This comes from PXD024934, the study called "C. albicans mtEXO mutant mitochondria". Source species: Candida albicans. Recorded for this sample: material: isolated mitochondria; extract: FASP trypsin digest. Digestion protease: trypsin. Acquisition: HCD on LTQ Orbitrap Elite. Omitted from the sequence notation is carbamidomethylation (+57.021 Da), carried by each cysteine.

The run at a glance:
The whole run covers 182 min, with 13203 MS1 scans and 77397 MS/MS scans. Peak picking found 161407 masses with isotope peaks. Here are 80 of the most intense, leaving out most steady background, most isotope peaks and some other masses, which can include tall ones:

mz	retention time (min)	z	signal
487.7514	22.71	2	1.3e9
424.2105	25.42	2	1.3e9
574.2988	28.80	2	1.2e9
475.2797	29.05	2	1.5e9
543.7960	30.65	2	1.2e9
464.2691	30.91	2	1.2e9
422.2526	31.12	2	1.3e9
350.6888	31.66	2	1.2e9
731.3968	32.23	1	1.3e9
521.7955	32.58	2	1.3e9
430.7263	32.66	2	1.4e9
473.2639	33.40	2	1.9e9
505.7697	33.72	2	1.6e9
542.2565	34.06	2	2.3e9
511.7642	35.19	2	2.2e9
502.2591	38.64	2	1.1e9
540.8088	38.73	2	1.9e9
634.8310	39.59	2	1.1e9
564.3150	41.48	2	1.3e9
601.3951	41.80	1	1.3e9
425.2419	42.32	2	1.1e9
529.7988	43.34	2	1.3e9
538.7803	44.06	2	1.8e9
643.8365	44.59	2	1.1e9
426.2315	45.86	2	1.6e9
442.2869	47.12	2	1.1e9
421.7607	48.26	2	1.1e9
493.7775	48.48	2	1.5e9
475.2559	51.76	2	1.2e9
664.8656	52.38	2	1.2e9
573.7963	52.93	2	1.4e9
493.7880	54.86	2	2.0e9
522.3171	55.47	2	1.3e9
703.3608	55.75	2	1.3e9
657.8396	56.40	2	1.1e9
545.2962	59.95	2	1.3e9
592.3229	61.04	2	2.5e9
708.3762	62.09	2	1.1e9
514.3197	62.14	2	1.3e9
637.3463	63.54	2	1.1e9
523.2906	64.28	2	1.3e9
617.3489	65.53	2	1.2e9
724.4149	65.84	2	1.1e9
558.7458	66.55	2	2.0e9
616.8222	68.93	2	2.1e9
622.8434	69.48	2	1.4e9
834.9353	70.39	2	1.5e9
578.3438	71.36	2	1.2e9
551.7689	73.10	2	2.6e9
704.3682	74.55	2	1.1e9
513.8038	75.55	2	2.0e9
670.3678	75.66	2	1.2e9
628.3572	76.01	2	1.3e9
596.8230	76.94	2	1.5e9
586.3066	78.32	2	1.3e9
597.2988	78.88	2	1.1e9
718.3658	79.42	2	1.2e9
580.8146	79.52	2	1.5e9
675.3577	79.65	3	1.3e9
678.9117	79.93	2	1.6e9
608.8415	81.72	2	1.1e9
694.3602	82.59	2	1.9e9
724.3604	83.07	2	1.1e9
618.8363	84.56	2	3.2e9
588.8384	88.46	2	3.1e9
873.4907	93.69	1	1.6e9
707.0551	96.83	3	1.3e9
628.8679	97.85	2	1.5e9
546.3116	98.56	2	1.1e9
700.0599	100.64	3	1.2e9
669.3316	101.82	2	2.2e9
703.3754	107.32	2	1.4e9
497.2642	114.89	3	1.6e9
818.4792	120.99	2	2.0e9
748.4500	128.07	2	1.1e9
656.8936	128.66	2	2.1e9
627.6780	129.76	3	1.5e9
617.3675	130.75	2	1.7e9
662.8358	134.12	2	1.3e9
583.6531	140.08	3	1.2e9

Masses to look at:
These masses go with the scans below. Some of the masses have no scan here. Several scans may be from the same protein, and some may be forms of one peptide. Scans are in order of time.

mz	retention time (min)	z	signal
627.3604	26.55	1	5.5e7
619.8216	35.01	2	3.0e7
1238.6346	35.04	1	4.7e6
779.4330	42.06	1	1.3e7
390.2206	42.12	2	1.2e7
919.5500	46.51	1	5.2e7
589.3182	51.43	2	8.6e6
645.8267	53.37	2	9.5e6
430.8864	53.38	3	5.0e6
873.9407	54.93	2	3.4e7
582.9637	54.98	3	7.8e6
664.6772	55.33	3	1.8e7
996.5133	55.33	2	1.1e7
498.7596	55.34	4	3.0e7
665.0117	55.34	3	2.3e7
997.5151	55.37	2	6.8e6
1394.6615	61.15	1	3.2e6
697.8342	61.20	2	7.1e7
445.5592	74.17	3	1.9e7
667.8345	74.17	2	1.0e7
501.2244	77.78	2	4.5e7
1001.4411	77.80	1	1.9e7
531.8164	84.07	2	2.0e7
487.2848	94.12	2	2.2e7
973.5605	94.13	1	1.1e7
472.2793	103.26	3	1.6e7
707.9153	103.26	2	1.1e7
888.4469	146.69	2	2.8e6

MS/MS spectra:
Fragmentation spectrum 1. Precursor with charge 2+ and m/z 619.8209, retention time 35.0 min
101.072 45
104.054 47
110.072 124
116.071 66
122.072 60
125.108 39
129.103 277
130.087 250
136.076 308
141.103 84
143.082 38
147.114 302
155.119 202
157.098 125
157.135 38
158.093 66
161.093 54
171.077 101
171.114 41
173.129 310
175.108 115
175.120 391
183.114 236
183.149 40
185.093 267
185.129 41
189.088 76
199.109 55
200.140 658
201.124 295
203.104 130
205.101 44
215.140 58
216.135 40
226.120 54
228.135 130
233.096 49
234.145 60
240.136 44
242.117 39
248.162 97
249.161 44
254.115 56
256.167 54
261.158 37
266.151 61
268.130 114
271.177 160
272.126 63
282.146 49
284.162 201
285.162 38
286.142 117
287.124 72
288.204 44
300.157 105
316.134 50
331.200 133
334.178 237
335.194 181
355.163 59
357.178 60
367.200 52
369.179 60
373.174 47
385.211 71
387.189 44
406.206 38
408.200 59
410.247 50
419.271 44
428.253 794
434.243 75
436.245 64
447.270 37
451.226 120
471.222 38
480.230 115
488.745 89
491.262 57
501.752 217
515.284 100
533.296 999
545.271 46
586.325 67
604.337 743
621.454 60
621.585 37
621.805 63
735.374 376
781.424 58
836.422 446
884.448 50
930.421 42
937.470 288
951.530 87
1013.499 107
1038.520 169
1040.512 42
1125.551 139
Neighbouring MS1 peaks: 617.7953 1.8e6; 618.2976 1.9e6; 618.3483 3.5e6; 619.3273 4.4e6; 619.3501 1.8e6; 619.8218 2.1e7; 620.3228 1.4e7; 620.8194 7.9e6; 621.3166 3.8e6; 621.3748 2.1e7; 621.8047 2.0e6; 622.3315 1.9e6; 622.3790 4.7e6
Explained peaks: 147.114 (y1); 248.162 (y2); 335.194 (y3); 436.245 (y4); 533.296 (y5); 604.337 (y6); 735.374 (y7); 836.422 (y8); 937.470 (y9); 1038.520 (y10); 1125.551 (y11); 201.124 (b2); 129.103 (y1-H2O); 130.087 (y1-NH3); 515.284 (y5-H2O); 586.325 (y6-H2O); 183.114 (b2-H2O); 284.162 (b3-H2O); 385.211 (b4-H2O); 173.129 (a2); 161.093 (int(ST-CO)); 171.077 (int(ST-H2O)); 171.114 (int(PT-CO)); 175.108 (int(TT-CO)); 185.093 (int(TT-H2O)); 189.088 (int(ST)); 199.109 (int(PT)); 203.104 (int(TT)); 205.101 (int(TM-CO)); 233.096 (int(TM)); 268.130 (int(PTS-H2O)); 286.142 (int(PTS)); 357.178 (int(APTS)); 387.189 (int(PTST)); 104.054 (immonium M)
Assignment: LSTTTMAPTSTK
Conf.: 0.99
Next best: n/a

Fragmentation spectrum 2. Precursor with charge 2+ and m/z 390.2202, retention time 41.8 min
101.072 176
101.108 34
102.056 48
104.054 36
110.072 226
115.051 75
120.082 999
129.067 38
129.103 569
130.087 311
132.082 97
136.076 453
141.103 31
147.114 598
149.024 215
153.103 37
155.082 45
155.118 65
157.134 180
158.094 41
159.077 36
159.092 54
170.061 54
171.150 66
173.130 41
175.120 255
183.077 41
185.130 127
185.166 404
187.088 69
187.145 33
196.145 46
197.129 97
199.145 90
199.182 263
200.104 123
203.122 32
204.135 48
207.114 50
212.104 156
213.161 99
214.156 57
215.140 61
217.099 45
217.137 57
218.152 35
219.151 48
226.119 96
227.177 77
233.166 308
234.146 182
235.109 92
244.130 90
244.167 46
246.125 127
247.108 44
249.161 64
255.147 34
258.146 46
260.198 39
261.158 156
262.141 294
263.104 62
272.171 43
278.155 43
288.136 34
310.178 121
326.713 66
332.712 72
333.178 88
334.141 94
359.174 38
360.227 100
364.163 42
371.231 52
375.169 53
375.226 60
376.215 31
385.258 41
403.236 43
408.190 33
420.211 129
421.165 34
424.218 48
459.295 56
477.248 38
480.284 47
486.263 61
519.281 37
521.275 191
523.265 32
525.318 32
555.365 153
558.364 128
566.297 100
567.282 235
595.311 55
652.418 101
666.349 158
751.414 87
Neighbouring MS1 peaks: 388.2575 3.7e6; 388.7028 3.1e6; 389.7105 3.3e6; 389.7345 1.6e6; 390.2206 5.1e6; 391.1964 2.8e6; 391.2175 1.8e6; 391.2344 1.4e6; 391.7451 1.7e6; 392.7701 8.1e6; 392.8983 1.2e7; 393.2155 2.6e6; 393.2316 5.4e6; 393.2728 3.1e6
Explained peaks: 147.114 (y1); 262.141 (y2); 333.178 (y3); 420.211 (y4); 567.282 (y5); 666.349 (y6); 213.161 (b2); 360.227 (b3); 129.103 (y1-H2O); 130.087 (y1-NH3); 244.130 (y2-H2O); 185.166 (a2); 101.108 (immonium K); 120.082 (immonium F)
Assignment: LVFSADK
Conf.: 0.99
Next best: n/a

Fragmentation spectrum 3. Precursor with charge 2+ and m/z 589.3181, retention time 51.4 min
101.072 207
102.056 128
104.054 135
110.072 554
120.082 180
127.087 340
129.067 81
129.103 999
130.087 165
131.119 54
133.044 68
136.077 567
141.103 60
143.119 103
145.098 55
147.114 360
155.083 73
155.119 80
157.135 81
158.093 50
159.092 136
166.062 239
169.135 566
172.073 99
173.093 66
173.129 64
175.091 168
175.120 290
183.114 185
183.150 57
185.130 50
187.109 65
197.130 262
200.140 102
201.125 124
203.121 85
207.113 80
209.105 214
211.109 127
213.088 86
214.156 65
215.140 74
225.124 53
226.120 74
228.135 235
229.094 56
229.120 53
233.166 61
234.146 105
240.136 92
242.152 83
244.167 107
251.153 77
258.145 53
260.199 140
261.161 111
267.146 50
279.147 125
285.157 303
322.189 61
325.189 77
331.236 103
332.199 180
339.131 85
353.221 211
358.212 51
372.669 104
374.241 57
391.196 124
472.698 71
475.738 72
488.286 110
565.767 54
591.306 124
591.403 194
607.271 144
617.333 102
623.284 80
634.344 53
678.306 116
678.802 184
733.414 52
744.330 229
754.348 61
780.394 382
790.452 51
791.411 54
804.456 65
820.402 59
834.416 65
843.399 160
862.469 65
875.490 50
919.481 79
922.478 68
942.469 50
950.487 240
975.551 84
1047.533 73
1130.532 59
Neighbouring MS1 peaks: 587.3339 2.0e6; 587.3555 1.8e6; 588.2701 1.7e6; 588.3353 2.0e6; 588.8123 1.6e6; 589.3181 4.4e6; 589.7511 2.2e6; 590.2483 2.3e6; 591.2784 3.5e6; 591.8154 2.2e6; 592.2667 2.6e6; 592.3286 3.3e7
Explained peaks: 147.114 (y1); 260.199 (y2); 374.241 (y3); 488.286 (y4); 617.333 (y5); 780.394 (y6); 228.135 (b2); 285.157 (b3); 129.103 (y1-H2O); 130.087 (y1-NH3); 211.109 (b2-NH3); 267.146 (b3-H2O); 200.140 (a2); 102.056 (immonium E); 136.077 (immonium Y)
Assignment: LNGIYENNLK
Conf.: 0.99
Next best: n/a

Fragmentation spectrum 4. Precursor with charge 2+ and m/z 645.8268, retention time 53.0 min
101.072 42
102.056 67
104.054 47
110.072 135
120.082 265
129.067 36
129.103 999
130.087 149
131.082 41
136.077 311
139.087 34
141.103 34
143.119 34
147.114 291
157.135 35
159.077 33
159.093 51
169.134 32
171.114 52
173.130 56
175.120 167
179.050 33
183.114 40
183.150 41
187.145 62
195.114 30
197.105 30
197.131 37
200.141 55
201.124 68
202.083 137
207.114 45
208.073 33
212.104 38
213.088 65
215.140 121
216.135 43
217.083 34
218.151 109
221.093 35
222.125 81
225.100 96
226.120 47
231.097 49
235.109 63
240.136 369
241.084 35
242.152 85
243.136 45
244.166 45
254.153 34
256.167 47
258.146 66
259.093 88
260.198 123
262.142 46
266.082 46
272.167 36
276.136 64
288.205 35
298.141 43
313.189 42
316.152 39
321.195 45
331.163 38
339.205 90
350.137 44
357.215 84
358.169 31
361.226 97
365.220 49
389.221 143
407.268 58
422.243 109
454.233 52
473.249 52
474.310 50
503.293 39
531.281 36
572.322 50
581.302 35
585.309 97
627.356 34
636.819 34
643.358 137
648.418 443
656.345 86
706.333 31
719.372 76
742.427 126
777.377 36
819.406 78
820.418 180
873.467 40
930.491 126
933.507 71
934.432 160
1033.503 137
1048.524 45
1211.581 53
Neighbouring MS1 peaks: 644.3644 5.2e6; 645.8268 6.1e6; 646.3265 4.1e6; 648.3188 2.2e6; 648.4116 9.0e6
Explained peaks: 147.114 (y1); 218.151 (y2); 365.220 (y3); 422.243 (y4); 585.309 (y5); 656.345 (y6); 819.406 (y7); 934.432 (y8); 1033.503 (y9); 581.302 (y10++); 258.146 (b2); 357.215 (b3); 129.103 (y1-H2O); 130.087 (y1-NH3); 200.141 (y2-H2O); 201.124 (y2-NH3); 240.136 (b2-H2O); 339.205 (b3-H2O); 454.233 (b4-H2O); 102.056 (a1); 636.819 (precursor-H2O++); 276.136 (int(GFA)); 350.137 (int(DYA)); 120.082 (immonium F); 136.077 (immonium Y)
Assignment: EKVDYAYGFAK
Conf.: 0.99
Next best: n/a
Probably co-isolated: EEVLTSEQLSR, charge 2, m/z 645.83; its peaks: 175.120 (y1); 259.093 (b2); 503.293 (y4); 719.372 (y6); 820.418 (y7); 933.507 (y8)

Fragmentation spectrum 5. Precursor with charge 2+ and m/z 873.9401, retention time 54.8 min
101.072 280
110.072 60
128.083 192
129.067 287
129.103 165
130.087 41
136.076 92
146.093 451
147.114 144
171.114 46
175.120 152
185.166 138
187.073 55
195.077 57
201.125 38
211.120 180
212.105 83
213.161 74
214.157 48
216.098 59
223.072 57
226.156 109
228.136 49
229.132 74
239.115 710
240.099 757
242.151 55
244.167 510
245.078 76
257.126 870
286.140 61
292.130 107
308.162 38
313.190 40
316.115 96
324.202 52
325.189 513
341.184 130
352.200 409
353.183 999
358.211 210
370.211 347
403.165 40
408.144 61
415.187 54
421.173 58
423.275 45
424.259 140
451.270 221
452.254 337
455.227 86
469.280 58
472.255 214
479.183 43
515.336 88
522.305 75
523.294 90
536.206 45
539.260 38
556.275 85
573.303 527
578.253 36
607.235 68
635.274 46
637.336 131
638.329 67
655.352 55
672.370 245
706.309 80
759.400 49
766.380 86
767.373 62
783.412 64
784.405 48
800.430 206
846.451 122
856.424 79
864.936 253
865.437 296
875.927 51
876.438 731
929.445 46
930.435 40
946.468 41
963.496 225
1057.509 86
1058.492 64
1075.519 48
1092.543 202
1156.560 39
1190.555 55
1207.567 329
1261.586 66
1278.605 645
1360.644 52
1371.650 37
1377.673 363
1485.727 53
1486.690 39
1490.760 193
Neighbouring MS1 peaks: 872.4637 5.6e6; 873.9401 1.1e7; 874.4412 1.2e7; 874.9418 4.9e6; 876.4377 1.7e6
Explained peaks: 147.114 (y1); 244.167 (y2); 358.211 (y3); 472.255 (y4); 573.303 (y5); 672.370 (y6); 800.430 (y7); 963.496 (y8); 1092.543 (y9); 1207.567 (y10); 1278.605 (y11); 1377.673 (y12); 1490.760 (y13); 257.126 (b2); 370.211 (b3); 469.280 (b4); 1075.519 (b9); 129.103 (y1-H2O); 130.087 (y1-NH3); 226.156 (y2-H2O); 341.184 (y3-NH3); 455.227 (y4-NH3); 556.275 (y5-NH3); 783.412 (y7-NH3); 946.468 (y8-NH3); 1261.586 (y11-NH3); 1360.644 (y12-NH3); 239.115 (b2-H2O); 240.099 (b2-NH3); 352.200 (b3-H2O); 353.183 (b3-NH3); 451.270 (b4-H2O); 452.254 (b4-NH3); 522.305 (b5-H2O); 523.294 (b5-NH3); 637.336 (b6-H2O); 766.380 (b7-H2O); 929.445 (b8-H2O); 930.435 (b8-NH3); 1057.509 (b9-H2O); 1058.492 (b9-NH3); 1156.560 (b10-H2O); 1486.690 (b13-NH3); 101.072 (a1); 229.132 (a2); 864.936 (precursor-H2O++); 865.437 (precursor-NH3++); 171.114 (int(VA)); 185.166 (int(IV-CO)); 187.073 (int(AD)); 201.125 (int(VT)); 212.105 (int(NP)); 213.161 (int(IV)); 214.157 (int(QI-CO)); 216.098 (int(TN)); 228.136 (int(QV)); 242.151 (int(QI)); 245.078 (int(DE)); 286.140 (int(VAD)); 292.130 (int(YQ)); 316.115 (int(ADE)); 403.165 (int(EYQ-H2O)); 408.144 (int(DEY)); 415.187 (int(VADE)); 421.173 (int(EYQ)); 479.183 (int(ADEY)); 536.206 (int(DEYQ)); 136.076 (immonium Y)
Assignment: QQIVADEYQVTNNPK
Conf.: 0.99
Next best: n/a

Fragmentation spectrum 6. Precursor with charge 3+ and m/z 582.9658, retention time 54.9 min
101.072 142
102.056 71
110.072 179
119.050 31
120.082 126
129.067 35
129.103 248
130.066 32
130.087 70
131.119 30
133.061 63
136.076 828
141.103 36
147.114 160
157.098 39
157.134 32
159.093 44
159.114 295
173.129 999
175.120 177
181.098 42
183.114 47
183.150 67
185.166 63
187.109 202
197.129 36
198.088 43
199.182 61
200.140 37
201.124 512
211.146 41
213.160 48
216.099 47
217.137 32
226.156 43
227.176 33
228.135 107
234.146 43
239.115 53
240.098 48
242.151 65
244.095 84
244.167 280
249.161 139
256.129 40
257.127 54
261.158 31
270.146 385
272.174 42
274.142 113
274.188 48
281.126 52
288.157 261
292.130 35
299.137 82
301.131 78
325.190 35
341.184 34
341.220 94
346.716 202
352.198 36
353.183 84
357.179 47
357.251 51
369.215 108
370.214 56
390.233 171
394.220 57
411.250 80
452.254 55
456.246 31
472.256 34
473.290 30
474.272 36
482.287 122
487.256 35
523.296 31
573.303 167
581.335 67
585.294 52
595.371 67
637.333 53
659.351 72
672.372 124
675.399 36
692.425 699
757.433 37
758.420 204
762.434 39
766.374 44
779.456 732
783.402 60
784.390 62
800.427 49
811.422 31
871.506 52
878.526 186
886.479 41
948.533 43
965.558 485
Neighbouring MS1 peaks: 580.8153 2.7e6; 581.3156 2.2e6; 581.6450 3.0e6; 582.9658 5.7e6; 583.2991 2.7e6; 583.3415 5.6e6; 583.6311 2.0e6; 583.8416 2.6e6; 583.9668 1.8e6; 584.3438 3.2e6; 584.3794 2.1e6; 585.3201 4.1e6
The same neutral mass as scan 5, at another charge and at about the same time. Recurring here: scan 5's b2, b3, y1, y2, y4, y5, y6 and y7.
Explained peaks: 147.114 (y1); 244.167 (y2); 472.256 (y4); 573.303 (y5); 672.372 (y6); 800.427 (y7); 257.127 (b2); 370.214 (b3); 784.390 (b7); 129.103 (y1-H2O); 130.087 (y1-NH3); 226.156 (y2-H2O); 341.184 (y3-NH3); 783.402 (y7-NH3); 239.115 (b2-H2O); 240.098 (b2-NH3); 352.198 (b3-H2O); 353.183 (b3-NH3); 452.254 (b4-NH3); 523.296 (b5-NH3); 637.333 (b6-H2O); 766.374 (b7-H2O); 101.072 (a1); 341.220 (int(QIV)); 102.056 (immonium E); 136.076 (immonium Y)
Assignment: QQIVADEYQVTNNPK
Conf.: 0.99
Next best: n/a
Probably co-isolated: SLSVSPLAHVR, charge 2, m/z 583.34; its peaks: 175.120 (y1); 201.124 (b2); 274.188 (y2); 288.157 (b3); 411.250 (y3); 482.287 (y4); 595.371 (y5); 692.425 (y6); 779.456 (y7); 878.526 (y8); 965.558 (y9)

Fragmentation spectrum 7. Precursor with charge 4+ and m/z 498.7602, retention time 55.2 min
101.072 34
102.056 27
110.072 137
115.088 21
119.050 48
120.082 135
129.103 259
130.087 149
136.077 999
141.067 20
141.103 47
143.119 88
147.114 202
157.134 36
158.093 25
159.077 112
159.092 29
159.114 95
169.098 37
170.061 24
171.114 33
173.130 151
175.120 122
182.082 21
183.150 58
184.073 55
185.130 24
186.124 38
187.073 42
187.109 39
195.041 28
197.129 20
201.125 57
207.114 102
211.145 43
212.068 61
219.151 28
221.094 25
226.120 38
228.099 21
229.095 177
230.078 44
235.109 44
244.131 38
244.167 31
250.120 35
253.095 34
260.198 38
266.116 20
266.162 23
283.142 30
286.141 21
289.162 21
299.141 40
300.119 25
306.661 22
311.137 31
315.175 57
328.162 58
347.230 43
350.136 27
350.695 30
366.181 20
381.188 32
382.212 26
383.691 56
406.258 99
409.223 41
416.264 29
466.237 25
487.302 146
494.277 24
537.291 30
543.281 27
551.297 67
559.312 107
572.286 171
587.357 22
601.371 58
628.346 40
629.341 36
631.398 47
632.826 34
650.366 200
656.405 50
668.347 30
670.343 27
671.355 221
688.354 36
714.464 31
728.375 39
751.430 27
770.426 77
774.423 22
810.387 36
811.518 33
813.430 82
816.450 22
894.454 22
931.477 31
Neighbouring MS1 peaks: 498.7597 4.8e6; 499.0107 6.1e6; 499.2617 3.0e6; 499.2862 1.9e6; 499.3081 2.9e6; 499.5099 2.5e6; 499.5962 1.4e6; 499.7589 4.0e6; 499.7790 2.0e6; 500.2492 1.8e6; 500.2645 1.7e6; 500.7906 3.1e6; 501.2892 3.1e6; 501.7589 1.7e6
Explained peaks: 147.114 (y1); 260.198 (y2); 347.230 (y3); 559.312 (y5); 688.354 (y6); 816.450 (y7); 931.477 (y8); 551.297 (y10++); 632.826 (y11++); 668.347 (y12++); 266.162 (b2); 381.188 (b3); 494.277 (b4); 728.375 (b6); 129.103 (y1-H2O); 130.087 (y1-NH3); 670.343 (y6-H2O); 286.141 (int(GLD)); 300.119 (int(PDS)); 366.181 (int(HDL)); 102.056 (immonium E); 110.072 (immonium H); 136.077 (immonium Y)
Assignment: KHDLYAYGLDKEPDSIK
Conf.: 0.99
Next best: n/a

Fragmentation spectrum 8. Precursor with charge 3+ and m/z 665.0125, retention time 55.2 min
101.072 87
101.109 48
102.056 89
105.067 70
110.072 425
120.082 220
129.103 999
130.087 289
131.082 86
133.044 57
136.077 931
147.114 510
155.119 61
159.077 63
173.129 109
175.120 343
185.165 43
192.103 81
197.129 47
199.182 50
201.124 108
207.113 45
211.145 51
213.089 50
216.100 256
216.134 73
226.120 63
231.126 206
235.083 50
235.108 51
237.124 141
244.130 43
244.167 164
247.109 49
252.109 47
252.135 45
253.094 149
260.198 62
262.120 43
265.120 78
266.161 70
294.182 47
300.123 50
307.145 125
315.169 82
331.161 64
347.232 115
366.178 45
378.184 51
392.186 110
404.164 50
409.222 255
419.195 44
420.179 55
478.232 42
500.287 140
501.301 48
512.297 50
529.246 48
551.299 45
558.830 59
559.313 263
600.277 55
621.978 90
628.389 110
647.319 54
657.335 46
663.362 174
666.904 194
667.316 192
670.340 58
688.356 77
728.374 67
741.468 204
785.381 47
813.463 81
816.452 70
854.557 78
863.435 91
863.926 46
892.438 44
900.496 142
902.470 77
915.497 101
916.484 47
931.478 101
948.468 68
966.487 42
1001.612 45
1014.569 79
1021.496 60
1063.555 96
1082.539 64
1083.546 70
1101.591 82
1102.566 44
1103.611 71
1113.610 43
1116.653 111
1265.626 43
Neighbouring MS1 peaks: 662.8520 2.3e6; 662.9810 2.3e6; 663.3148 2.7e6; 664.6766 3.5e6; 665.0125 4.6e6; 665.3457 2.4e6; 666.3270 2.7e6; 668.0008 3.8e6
Explained peaks: 147.114 (y1); 260.198 (y2); 347.232 (y3); 559.313 (y5); 688.356 (y6); 816.452 (y7); 931.478 (y8); 1101.591 (y10); 551.299 (y10++); 863.926 (y15++); 621.978 (y16+++); 266.161 (b2); 657.335 (b5); 728.374 (b6); 948.468 (b8); 129.103 (y1-H2O); 130.087 (y1-NH3); 670.340 (y6-H2O); 101.109 (a1); 300.123 (int(PDS)); 366.178 (int(HDL)); 392.186 (int(DLY)); 529.246 (int(HDLY)); 102.056 (immonium E); 110.072 (immonium H); 136.077 (immonium Y)
Assignment: KHDLYAYGLDKEPDSIK selected as M+1
Conf.: 0.99
Next best: n/a

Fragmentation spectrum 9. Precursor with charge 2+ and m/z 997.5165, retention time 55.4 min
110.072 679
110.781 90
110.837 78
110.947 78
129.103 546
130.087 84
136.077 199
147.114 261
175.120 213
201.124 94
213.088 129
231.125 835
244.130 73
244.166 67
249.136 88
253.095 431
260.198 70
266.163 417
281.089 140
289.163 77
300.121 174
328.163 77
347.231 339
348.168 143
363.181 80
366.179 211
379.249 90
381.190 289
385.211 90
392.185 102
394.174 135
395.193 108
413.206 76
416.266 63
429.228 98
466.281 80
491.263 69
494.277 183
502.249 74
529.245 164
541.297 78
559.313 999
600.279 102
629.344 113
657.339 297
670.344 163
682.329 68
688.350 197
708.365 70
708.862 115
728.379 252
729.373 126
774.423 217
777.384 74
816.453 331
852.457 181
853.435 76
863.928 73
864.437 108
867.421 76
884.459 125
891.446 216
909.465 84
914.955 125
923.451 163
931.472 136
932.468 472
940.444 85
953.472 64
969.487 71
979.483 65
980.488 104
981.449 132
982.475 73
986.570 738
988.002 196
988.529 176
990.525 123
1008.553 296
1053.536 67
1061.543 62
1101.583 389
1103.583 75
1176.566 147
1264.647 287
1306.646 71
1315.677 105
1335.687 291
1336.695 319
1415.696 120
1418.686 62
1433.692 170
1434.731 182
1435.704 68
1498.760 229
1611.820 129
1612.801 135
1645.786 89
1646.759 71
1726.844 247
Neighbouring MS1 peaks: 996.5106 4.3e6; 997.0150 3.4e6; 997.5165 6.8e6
Explained peaks: 147.114 (y1); 260.198 (y2); 347.231 (y3); 559.313 (y5); 688.350 (y6); 816.453 (y7); 931.472 (y8); 1101.583 (y10); 1264.647 (y11); 1335.687 (y12); 1498.760 (y13); 1611.820 (y14); 1726.844 (y15); 863.928 (y15++); 932.468 (y16++); 266.163 (b2); 381.190 (b3); 494.277 (b4); 657.339 (b5); 728.379 (b6); 891.446 (b7); 1061.543 (b9); 1176.566 (b10); 1433.692 (b12); 1645.786 (b14); 923.451 (b16++); 129.103 (y1-H2O); 130.087 (y1-NH3); 541.297 (y5-H2O); 670.344 (y6-H2O); 249.136 (b2-NH3); 363.181 (b3-H2O); 1415.696 (b12-H2O); 708.365 (b12-H2O++); 914.955 (b16-NH3++); 466.281 (a4); 629.344 (a5); 988.002 (precursor-NH3++); 201.124 (int(SI)); 213.088 (int(PD)); 244.130 (int(DK)); 253.095 (int(HD)); 300.121 (int(PDS)); 366.179 (int(HDL)); 392.185 (int(DLY)); 413.206 (int(PDSI)); 529.245 (int(HDLY)); 110.072 (immonium H); 136.077 (immonium Y); 708.862 (b12-H2O++ 13C); 864.437 (y15++ 13C); 1336.695 (y12 13C)
Assignment: KHDLYAYGLDKEPDSIK selected as M+2
Conf.: 0.99
Next best: n/a

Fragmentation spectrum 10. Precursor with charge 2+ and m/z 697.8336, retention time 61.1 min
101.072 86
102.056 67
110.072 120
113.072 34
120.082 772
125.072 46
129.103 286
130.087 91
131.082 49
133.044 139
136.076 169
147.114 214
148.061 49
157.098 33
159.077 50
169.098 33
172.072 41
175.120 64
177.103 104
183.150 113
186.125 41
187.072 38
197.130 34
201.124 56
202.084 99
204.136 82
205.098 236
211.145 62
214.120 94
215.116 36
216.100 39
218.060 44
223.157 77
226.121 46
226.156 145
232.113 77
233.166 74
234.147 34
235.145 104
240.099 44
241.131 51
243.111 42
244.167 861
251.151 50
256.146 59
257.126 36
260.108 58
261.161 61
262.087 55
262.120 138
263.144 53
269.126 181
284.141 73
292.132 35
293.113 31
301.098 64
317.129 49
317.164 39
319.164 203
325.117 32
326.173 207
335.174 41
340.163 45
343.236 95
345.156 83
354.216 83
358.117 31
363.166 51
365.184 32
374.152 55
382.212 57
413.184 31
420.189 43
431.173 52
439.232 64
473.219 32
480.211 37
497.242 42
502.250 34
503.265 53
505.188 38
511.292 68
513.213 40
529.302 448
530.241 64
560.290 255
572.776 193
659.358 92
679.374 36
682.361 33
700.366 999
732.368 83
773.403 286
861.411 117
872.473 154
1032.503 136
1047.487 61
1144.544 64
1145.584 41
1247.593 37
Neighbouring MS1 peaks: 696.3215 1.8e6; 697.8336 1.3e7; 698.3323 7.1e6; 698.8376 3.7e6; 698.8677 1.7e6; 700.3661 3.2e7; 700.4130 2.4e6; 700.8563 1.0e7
Explained peaks: 147.114 (y1); 244.167 (y2); 343.236 (y3); 503.265 (y4); 560.290 (y5); 659.358 (y6); 773.403 (y7); 872.473 (y8); 1032.503 (y9); 1247.593 (y12); 205.098 (b2); 262.120 (b3); 363.166 (b4); 129.103 (y1-H2O); 130.087 (y1-NH3); 226.156 (y2-H2O); 345.156 (b4-H2O); 505.188 (b5-H2O); 177.103 (a2); 335.174 (a4); 216.100 (int(GGT)); 317.129 (int(VGC)); 374.152 (int(CVN)); 431.173 (int(NVGC)); 473.219 (int(CVNV)); 120.082 (immonium F); 133.044 (immonium C(cam))
Assignment: FGGTCVNVGCVPK
Conf.: 0.99
Next best: n/a

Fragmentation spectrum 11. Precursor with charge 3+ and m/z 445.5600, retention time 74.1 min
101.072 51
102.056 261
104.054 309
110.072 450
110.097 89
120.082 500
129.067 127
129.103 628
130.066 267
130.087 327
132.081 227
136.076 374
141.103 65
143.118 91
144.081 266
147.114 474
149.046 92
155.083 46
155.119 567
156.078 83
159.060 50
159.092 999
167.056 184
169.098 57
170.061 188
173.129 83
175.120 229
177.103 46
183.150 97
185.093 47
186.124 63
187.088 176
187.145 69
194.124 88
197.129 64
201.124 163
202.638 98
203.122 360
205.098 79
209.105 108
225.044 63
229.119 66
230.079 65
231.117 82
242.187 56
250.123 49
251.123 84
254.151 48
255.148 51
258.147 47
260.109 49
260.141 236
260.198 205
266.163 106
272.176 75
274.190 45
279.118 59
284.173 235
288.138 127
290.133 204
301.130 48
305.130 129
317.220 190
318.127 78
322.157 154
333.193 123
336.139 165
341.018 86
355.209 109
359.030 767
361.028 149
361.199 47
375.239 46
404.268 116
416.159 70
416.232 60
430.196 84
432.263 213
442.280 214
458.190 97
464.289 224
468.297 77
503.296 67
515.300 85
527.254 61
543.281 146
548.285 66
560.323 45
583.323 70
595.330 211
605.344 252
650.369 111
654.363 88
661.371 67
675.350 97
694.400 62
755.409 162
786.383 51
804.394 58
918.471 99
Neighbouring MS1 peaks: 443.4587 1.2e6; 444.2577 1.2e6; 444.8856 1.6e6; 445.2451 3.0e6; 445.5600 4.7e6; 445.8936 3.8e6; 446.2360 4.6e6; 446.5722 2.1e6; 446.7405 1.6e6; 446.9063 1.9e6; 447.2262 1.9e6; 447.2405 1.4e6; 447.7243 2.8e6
Explained peaks: 147.114 (y1); 284.173 (y2); 355.209 (y3); 468.297 (y4); 583.323 (y5); 654.363 (y6); 755.409 (y7); 918.471 (y8); 231.117 (b2); 129.103 (y1-H2O); 130.087 (y1-NH3); 266.163 (y2-H2O); 203.122 (a2); 104.054 (immonium M); 110.072 (immonium H); 136.076 (immonium Y); 159.092 (immonium W)
Assignment: VMWYTADLAHK
Conf.: 0.99
Next best: n/a
Probably co-isolated: IKEDGPVMFGLK, charge 3, m/z 445.25; its peaks: 242.187 (b2); 260.198 (y2); 317.220 (y3); 464.289 (y4); 543.281 (b5); 595.330 (y5); 694.400 (y6)

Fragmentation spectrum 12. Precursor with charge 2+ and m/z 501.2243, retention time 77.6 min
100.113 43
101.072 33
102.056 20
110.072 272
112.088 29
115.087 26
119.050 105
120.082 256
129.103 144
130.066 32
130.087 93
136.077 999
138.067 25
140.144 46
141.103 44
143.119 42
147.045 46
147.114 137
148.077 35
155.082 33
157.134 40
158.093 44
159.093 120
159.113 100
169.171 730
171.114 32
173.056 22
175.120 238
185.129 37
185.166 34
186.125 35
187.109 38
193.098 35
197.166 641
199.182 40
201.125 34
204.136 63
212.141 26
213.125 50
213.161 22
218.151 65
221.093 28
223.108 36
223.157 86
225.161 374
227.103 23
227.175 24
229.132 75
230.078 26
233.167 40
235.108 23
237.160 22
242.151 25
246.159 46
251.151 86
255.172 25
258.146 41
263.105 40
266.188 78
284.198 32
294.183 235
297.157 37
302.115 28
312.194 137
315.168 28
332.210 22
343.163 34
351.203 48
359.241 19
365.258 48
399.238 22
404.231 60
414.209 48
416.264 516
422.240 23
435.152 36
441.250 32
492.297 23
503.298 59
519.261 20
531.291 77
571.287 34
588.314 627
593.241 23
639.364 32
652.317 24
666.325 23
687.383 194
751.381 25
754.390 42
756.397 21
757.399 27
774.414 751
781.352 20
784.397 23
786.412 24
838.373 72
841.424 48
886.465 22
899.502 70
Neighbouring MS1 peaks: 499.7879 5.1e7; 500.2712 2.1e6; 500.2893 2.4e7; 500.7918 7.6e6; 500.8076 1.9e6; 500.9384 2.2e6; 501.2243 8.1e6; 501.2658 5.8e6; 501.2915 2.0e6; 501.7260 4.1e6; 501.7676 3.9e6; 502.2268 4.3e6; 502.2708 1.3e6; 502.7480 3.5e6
Explained peaks: 147.114 (y1); 218.151 (y2); 404.231 (y3); 519.261 (y4); 666.325 (y5); 781.352 (y6); 838.373 (y7); 221.093 (b2); 129.103 (y1-H2O); 130.087 (y1-NH3); 201.125 (y2-NH3); 193.098 (a2); 435.152 (int(GDFD)); 120.082 (immonium F); 136.077 (immonium Y); 159.093 (immonium W)
Assignment: YGDFDWAK
Conf.: 0.99
Next best: n/a

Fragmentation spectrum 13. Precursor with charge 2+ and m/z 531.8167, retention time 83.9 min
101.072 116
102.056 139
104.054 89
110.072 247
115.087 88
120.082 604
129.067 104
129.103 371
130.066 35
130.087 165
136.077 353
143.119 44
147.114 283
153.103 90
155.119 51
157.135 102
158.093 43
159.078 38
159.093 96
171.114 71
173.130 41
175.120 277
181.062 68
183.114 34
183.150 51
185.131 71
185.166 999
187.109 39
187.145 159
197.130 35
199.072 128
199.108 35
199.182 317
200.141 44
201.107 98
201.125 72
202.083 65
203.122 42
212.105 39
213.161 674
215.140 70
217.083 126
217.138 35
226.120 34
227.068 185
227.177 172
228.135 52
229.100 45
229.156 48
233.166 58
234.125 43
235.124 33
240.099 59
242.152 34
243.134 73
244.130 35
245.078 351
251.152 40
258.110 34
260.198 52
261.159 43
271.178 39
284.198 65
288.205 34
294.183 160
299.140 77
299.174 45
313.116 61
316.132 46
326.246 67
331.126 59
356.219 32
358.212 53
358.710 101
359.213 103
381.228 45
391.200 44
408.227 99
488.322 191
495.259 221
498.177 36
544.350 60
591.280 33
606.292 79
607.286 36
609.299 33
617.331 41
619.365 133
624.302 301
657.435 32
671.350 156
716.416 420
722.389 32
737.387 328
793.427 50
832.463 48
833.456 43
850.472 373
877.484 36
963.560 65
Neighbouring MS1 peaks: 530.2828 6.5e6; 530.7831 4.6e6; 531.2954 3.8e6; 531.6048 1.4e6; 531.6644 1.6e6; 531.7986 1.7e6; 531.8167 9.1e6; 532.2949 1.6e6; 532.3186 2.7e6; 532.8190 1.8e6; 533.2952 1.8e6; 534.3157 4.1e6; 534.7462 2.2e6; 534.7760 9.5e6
Explained peaks: 147.114 (y1); 294.183 (y2); 408.227 (y3); 495.259 (y4); 624.302 (y5); 737.387 (y6); 850.472 (y7); 963.560 (y8); 213.161 (b2); 326.246 (b3); 129.103 (y1-H2O); 130.087 (y1-NH3); 391.200 (y3-NH3); 606.292 (y5-H2O); 832.463 (y7-H2O); 185.166 (a2); 313.116 (int(ESN-H2O)); 331.126 (int(ESN)); 356.219 (int(LIE)); 102.056 (immonium E); 120.082 (immonium F)
Assignment: VLLIESNFK
Conf.: 0.99
Next best: n/a

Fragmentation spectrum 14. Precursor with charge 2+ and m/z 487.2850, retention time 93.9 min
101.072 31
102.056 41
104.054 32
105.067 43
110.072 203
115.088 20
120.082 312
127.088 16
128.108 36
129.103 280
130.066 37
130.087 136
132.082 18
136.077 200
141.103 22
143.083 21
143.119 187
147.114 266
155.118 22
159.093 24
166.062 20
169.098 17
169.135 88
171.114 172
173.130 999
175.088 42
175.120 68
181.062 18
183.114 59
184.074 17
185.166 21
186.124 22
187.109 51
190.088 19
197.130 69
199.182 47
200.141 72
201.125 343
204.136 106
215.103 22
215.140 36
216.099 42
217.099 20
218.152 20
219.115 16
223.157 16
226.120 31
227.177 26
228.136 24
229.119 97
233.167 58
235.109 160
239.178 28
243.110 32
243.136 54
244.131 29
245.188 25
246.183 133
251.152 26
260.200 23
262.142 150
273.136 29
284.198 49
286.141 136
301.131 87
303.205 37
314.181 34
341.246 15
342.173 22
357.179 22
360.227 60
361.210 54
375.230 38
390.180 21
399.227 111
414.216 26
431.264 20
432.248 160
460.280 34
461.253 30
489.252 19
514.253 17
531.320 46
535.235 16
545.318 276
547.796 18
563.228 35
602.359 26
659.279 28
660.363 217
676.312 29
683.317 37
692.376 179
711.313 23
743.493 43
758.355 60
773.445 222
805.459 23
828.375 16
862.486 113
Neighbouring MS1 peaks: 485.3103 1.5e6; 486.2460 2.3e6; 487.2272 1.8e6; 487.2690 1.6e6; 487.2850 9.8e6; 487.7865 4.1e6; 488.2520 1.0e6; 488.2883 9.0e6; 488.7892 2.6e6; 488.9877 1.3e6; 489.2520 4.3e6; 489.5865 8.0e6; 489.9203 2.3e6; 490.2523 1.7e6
Explained peaks: 147.114 (y1); 262.142 (y2); 375.230 (y3); 432.248 (y4); 660.363 (y6); 773.445 (y7); 201.125 (b2); 129.103 (y1-H2O); 130.087 (y1-NH3); 244.131 (y2-H2O); 183.114 (b2-H2O); 173.130 (a2); 284.198 (int(IGL)); 286.141 (int(DIG)); 399.227 (int(IDIG))
Assignment: SLIDIGLDK
Conf.: 0.99
Next best: n/a

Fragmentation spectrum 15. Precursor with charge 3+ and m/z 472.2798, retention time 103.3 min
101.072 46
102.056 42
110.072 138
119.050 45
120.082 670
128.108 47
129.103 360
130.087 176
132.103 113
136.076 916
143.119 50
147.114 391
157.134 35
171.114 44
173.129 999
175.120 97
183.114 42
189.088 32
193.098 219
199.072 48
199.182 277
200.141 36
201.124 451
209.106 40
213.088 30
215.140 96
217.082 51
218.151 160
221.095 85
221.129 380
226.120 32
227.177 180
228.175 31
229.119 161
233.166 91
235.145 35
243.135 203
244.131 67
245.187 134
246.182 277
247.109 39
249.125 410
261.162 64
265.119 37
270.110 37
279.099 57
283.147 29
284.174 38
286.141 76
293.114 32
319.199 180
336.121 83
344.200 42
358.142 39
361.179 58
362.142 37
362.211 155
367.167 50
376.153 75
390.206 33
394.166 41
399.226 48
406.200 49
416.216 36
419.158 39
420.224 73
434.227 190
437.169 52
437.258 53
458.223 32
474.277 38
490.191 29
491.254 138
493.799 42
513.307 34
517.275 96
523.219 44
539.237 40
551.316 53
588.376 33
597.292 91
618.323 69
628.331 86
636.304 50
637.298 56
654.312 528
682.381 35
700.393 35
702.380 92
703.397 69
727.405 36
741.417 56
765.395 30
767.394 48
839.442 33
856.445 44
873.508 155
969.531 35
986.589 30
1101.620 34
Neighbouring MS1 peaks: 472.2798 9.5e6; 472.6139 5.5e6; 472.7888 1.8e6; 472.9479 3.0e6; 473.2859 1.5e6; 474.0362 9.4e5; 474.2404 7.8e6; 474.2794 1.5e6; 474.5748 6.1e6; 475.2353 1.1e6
Against scan 14, the neutral mass is about 441.26 Da heavier. Shared peaks include scan 14's b2 and y1. Moved by the same mass: scan 14's y2 to 703.397 (y6 here), y4 to 873.508 (y8 here), y6 to 1101.620 (y10 here).
Explained peaks: 147.114 (y1); 246.182 (y2); 588.376 (y5); 703.397 (y6); 873.508 (y8); 437.258 (y8++); 986.589 (y9); 493.799 (y9++); 1101.620 (y10); 551.316 (y10++); 201.124 (b2); 129.103 (y1-H2O); 130.087 (y1-NH3); 183.114 (b2-H2O); 173.129 (a2); 286.141 (int(DIG)); 399.226 (int(IDIG)); 458.223 (int(DKVD))
Assignment: SLIDIGLDKVDVK
Conf.: 0.99
Next best: n/a

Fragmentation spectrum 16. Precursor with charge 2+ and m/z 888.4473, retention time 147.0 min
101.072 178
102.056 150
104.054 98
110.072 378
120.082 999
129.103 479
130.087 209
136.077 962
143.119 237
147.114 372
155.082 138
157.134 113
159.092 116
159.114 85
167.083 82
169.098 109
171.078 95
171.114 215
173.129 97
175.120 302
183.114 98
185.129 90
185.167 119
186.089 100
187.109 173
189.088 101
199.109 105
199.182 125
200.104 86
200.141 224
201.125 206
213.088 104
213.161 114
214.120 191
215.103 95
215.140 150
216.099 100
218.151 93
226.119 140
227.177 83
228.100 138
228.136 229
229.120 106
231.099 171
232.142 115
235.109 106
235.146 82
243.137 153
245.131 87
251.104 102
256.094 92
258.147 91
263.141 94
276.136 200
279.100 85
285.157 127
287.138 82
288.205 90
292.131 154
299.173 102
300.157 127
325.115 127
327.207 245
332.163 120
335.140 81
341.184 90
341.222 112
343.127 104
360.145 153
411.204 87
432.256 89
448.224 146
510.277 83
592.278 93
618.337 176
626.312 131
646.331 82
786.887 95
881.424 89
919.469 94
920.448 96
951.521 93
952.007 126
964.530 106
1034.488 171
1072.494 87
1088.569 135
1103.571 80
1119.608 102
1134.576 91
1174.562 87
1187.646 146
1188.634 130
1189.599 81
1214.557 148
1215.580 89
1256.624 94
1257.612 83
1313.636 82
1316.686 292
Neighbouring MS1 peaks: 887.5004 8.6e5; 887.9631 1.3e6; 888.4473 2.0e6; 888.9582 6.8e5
Explained peaks: 175.120 (y1); 232.142 (y2); 432.256 (y4); 618.337 (y5); 1088.569 (y9); 1187.646 (y10); 1316.686 (y11); 256.094 (b3-H2O); 343.127 (b4-H2O); 102.056 (immonium E); 159.092 (immonium W)
Assignment: DGTSVEVDELIWTVGR
Conf.: 0.90
Next best: n/a

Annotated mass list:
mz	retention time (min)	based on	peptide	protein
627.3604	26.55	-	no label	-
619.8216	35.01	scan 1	LSTTTMAPTSTK	GLR1
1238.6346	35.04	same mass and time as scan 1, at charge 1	LSTTTMAPTSTK	GLR1
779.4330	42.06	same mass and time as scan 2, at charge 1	LVFSADK	GLR1
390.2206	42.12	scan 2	LVFSADK	GLR1
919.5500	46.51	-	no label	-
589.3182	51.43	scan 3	LNGIYENNLK	GLR1
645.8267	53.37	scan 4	EKVDYAYGFAK	GLR1
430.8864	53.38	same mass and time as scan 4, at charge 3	EKVDYAYGFAK	GLR1
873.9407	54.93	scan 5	QQIVADEYQVTNNPK	GLR1
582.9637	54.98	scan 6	QQIVADEYQVTNNPK	GLR1
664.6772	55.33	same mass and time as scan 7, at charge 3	KHDLYAYGLDKEPDSIK	GLR1
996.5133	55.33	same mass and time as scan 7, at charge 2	KHDLYAYGLDKEPDSIK	GLR1
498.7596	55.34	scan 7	KHDLYAYGLDKEPDSIK	GLR1
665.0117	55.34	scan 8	KHDLYAYGLDKEPDSIK selected as M+1	GLR1
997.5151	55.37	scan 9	KHDLYAYGLDKEPDSIK selected as M+2	GLR1
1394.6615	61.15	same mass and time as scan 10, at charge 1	FGGTCVNVGCVPK	GLR1
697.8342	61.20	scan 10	FGGTCVNVGCVPK	GLR1
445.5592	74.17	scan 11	VMWYTADLAHK	GLR1
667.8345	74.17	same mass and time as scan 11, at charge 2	VMWYTADLAHK	GLR1
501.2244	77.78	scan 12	YGDFDWAK	GLR1
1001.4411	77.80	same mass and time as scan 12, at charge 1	YGDFDWAK	GLR1
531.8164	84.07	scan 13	VLLIESNFK	GLR1
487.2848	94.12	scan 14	SLIDIGLDK	GLR1
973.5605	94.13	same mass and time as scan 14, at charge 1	SLIDIGLDK	GLR1
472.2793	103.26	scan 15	SLIDIGLDKVDVK	GLR1
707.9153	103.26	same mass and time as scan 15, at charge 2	SLIDIGLDKVDVK	GLR1
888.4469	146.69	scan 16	DGTSVEVDELIWTVGR	GLR1

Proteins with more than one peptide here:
- Scans 1, 2, 3, 4, 5, 6, 7, 8, 9, 10, 11, 12, 13, 14, 15 and 16: 13 peptides of Glutathione reductase (GLR1, Q59NQ5). These scans cover residues 21-32, 63-71, 73-85, 87-122, 134-143, 145-155, 188-194, 310-325, 327-339 and 344-358 of its 516 residues.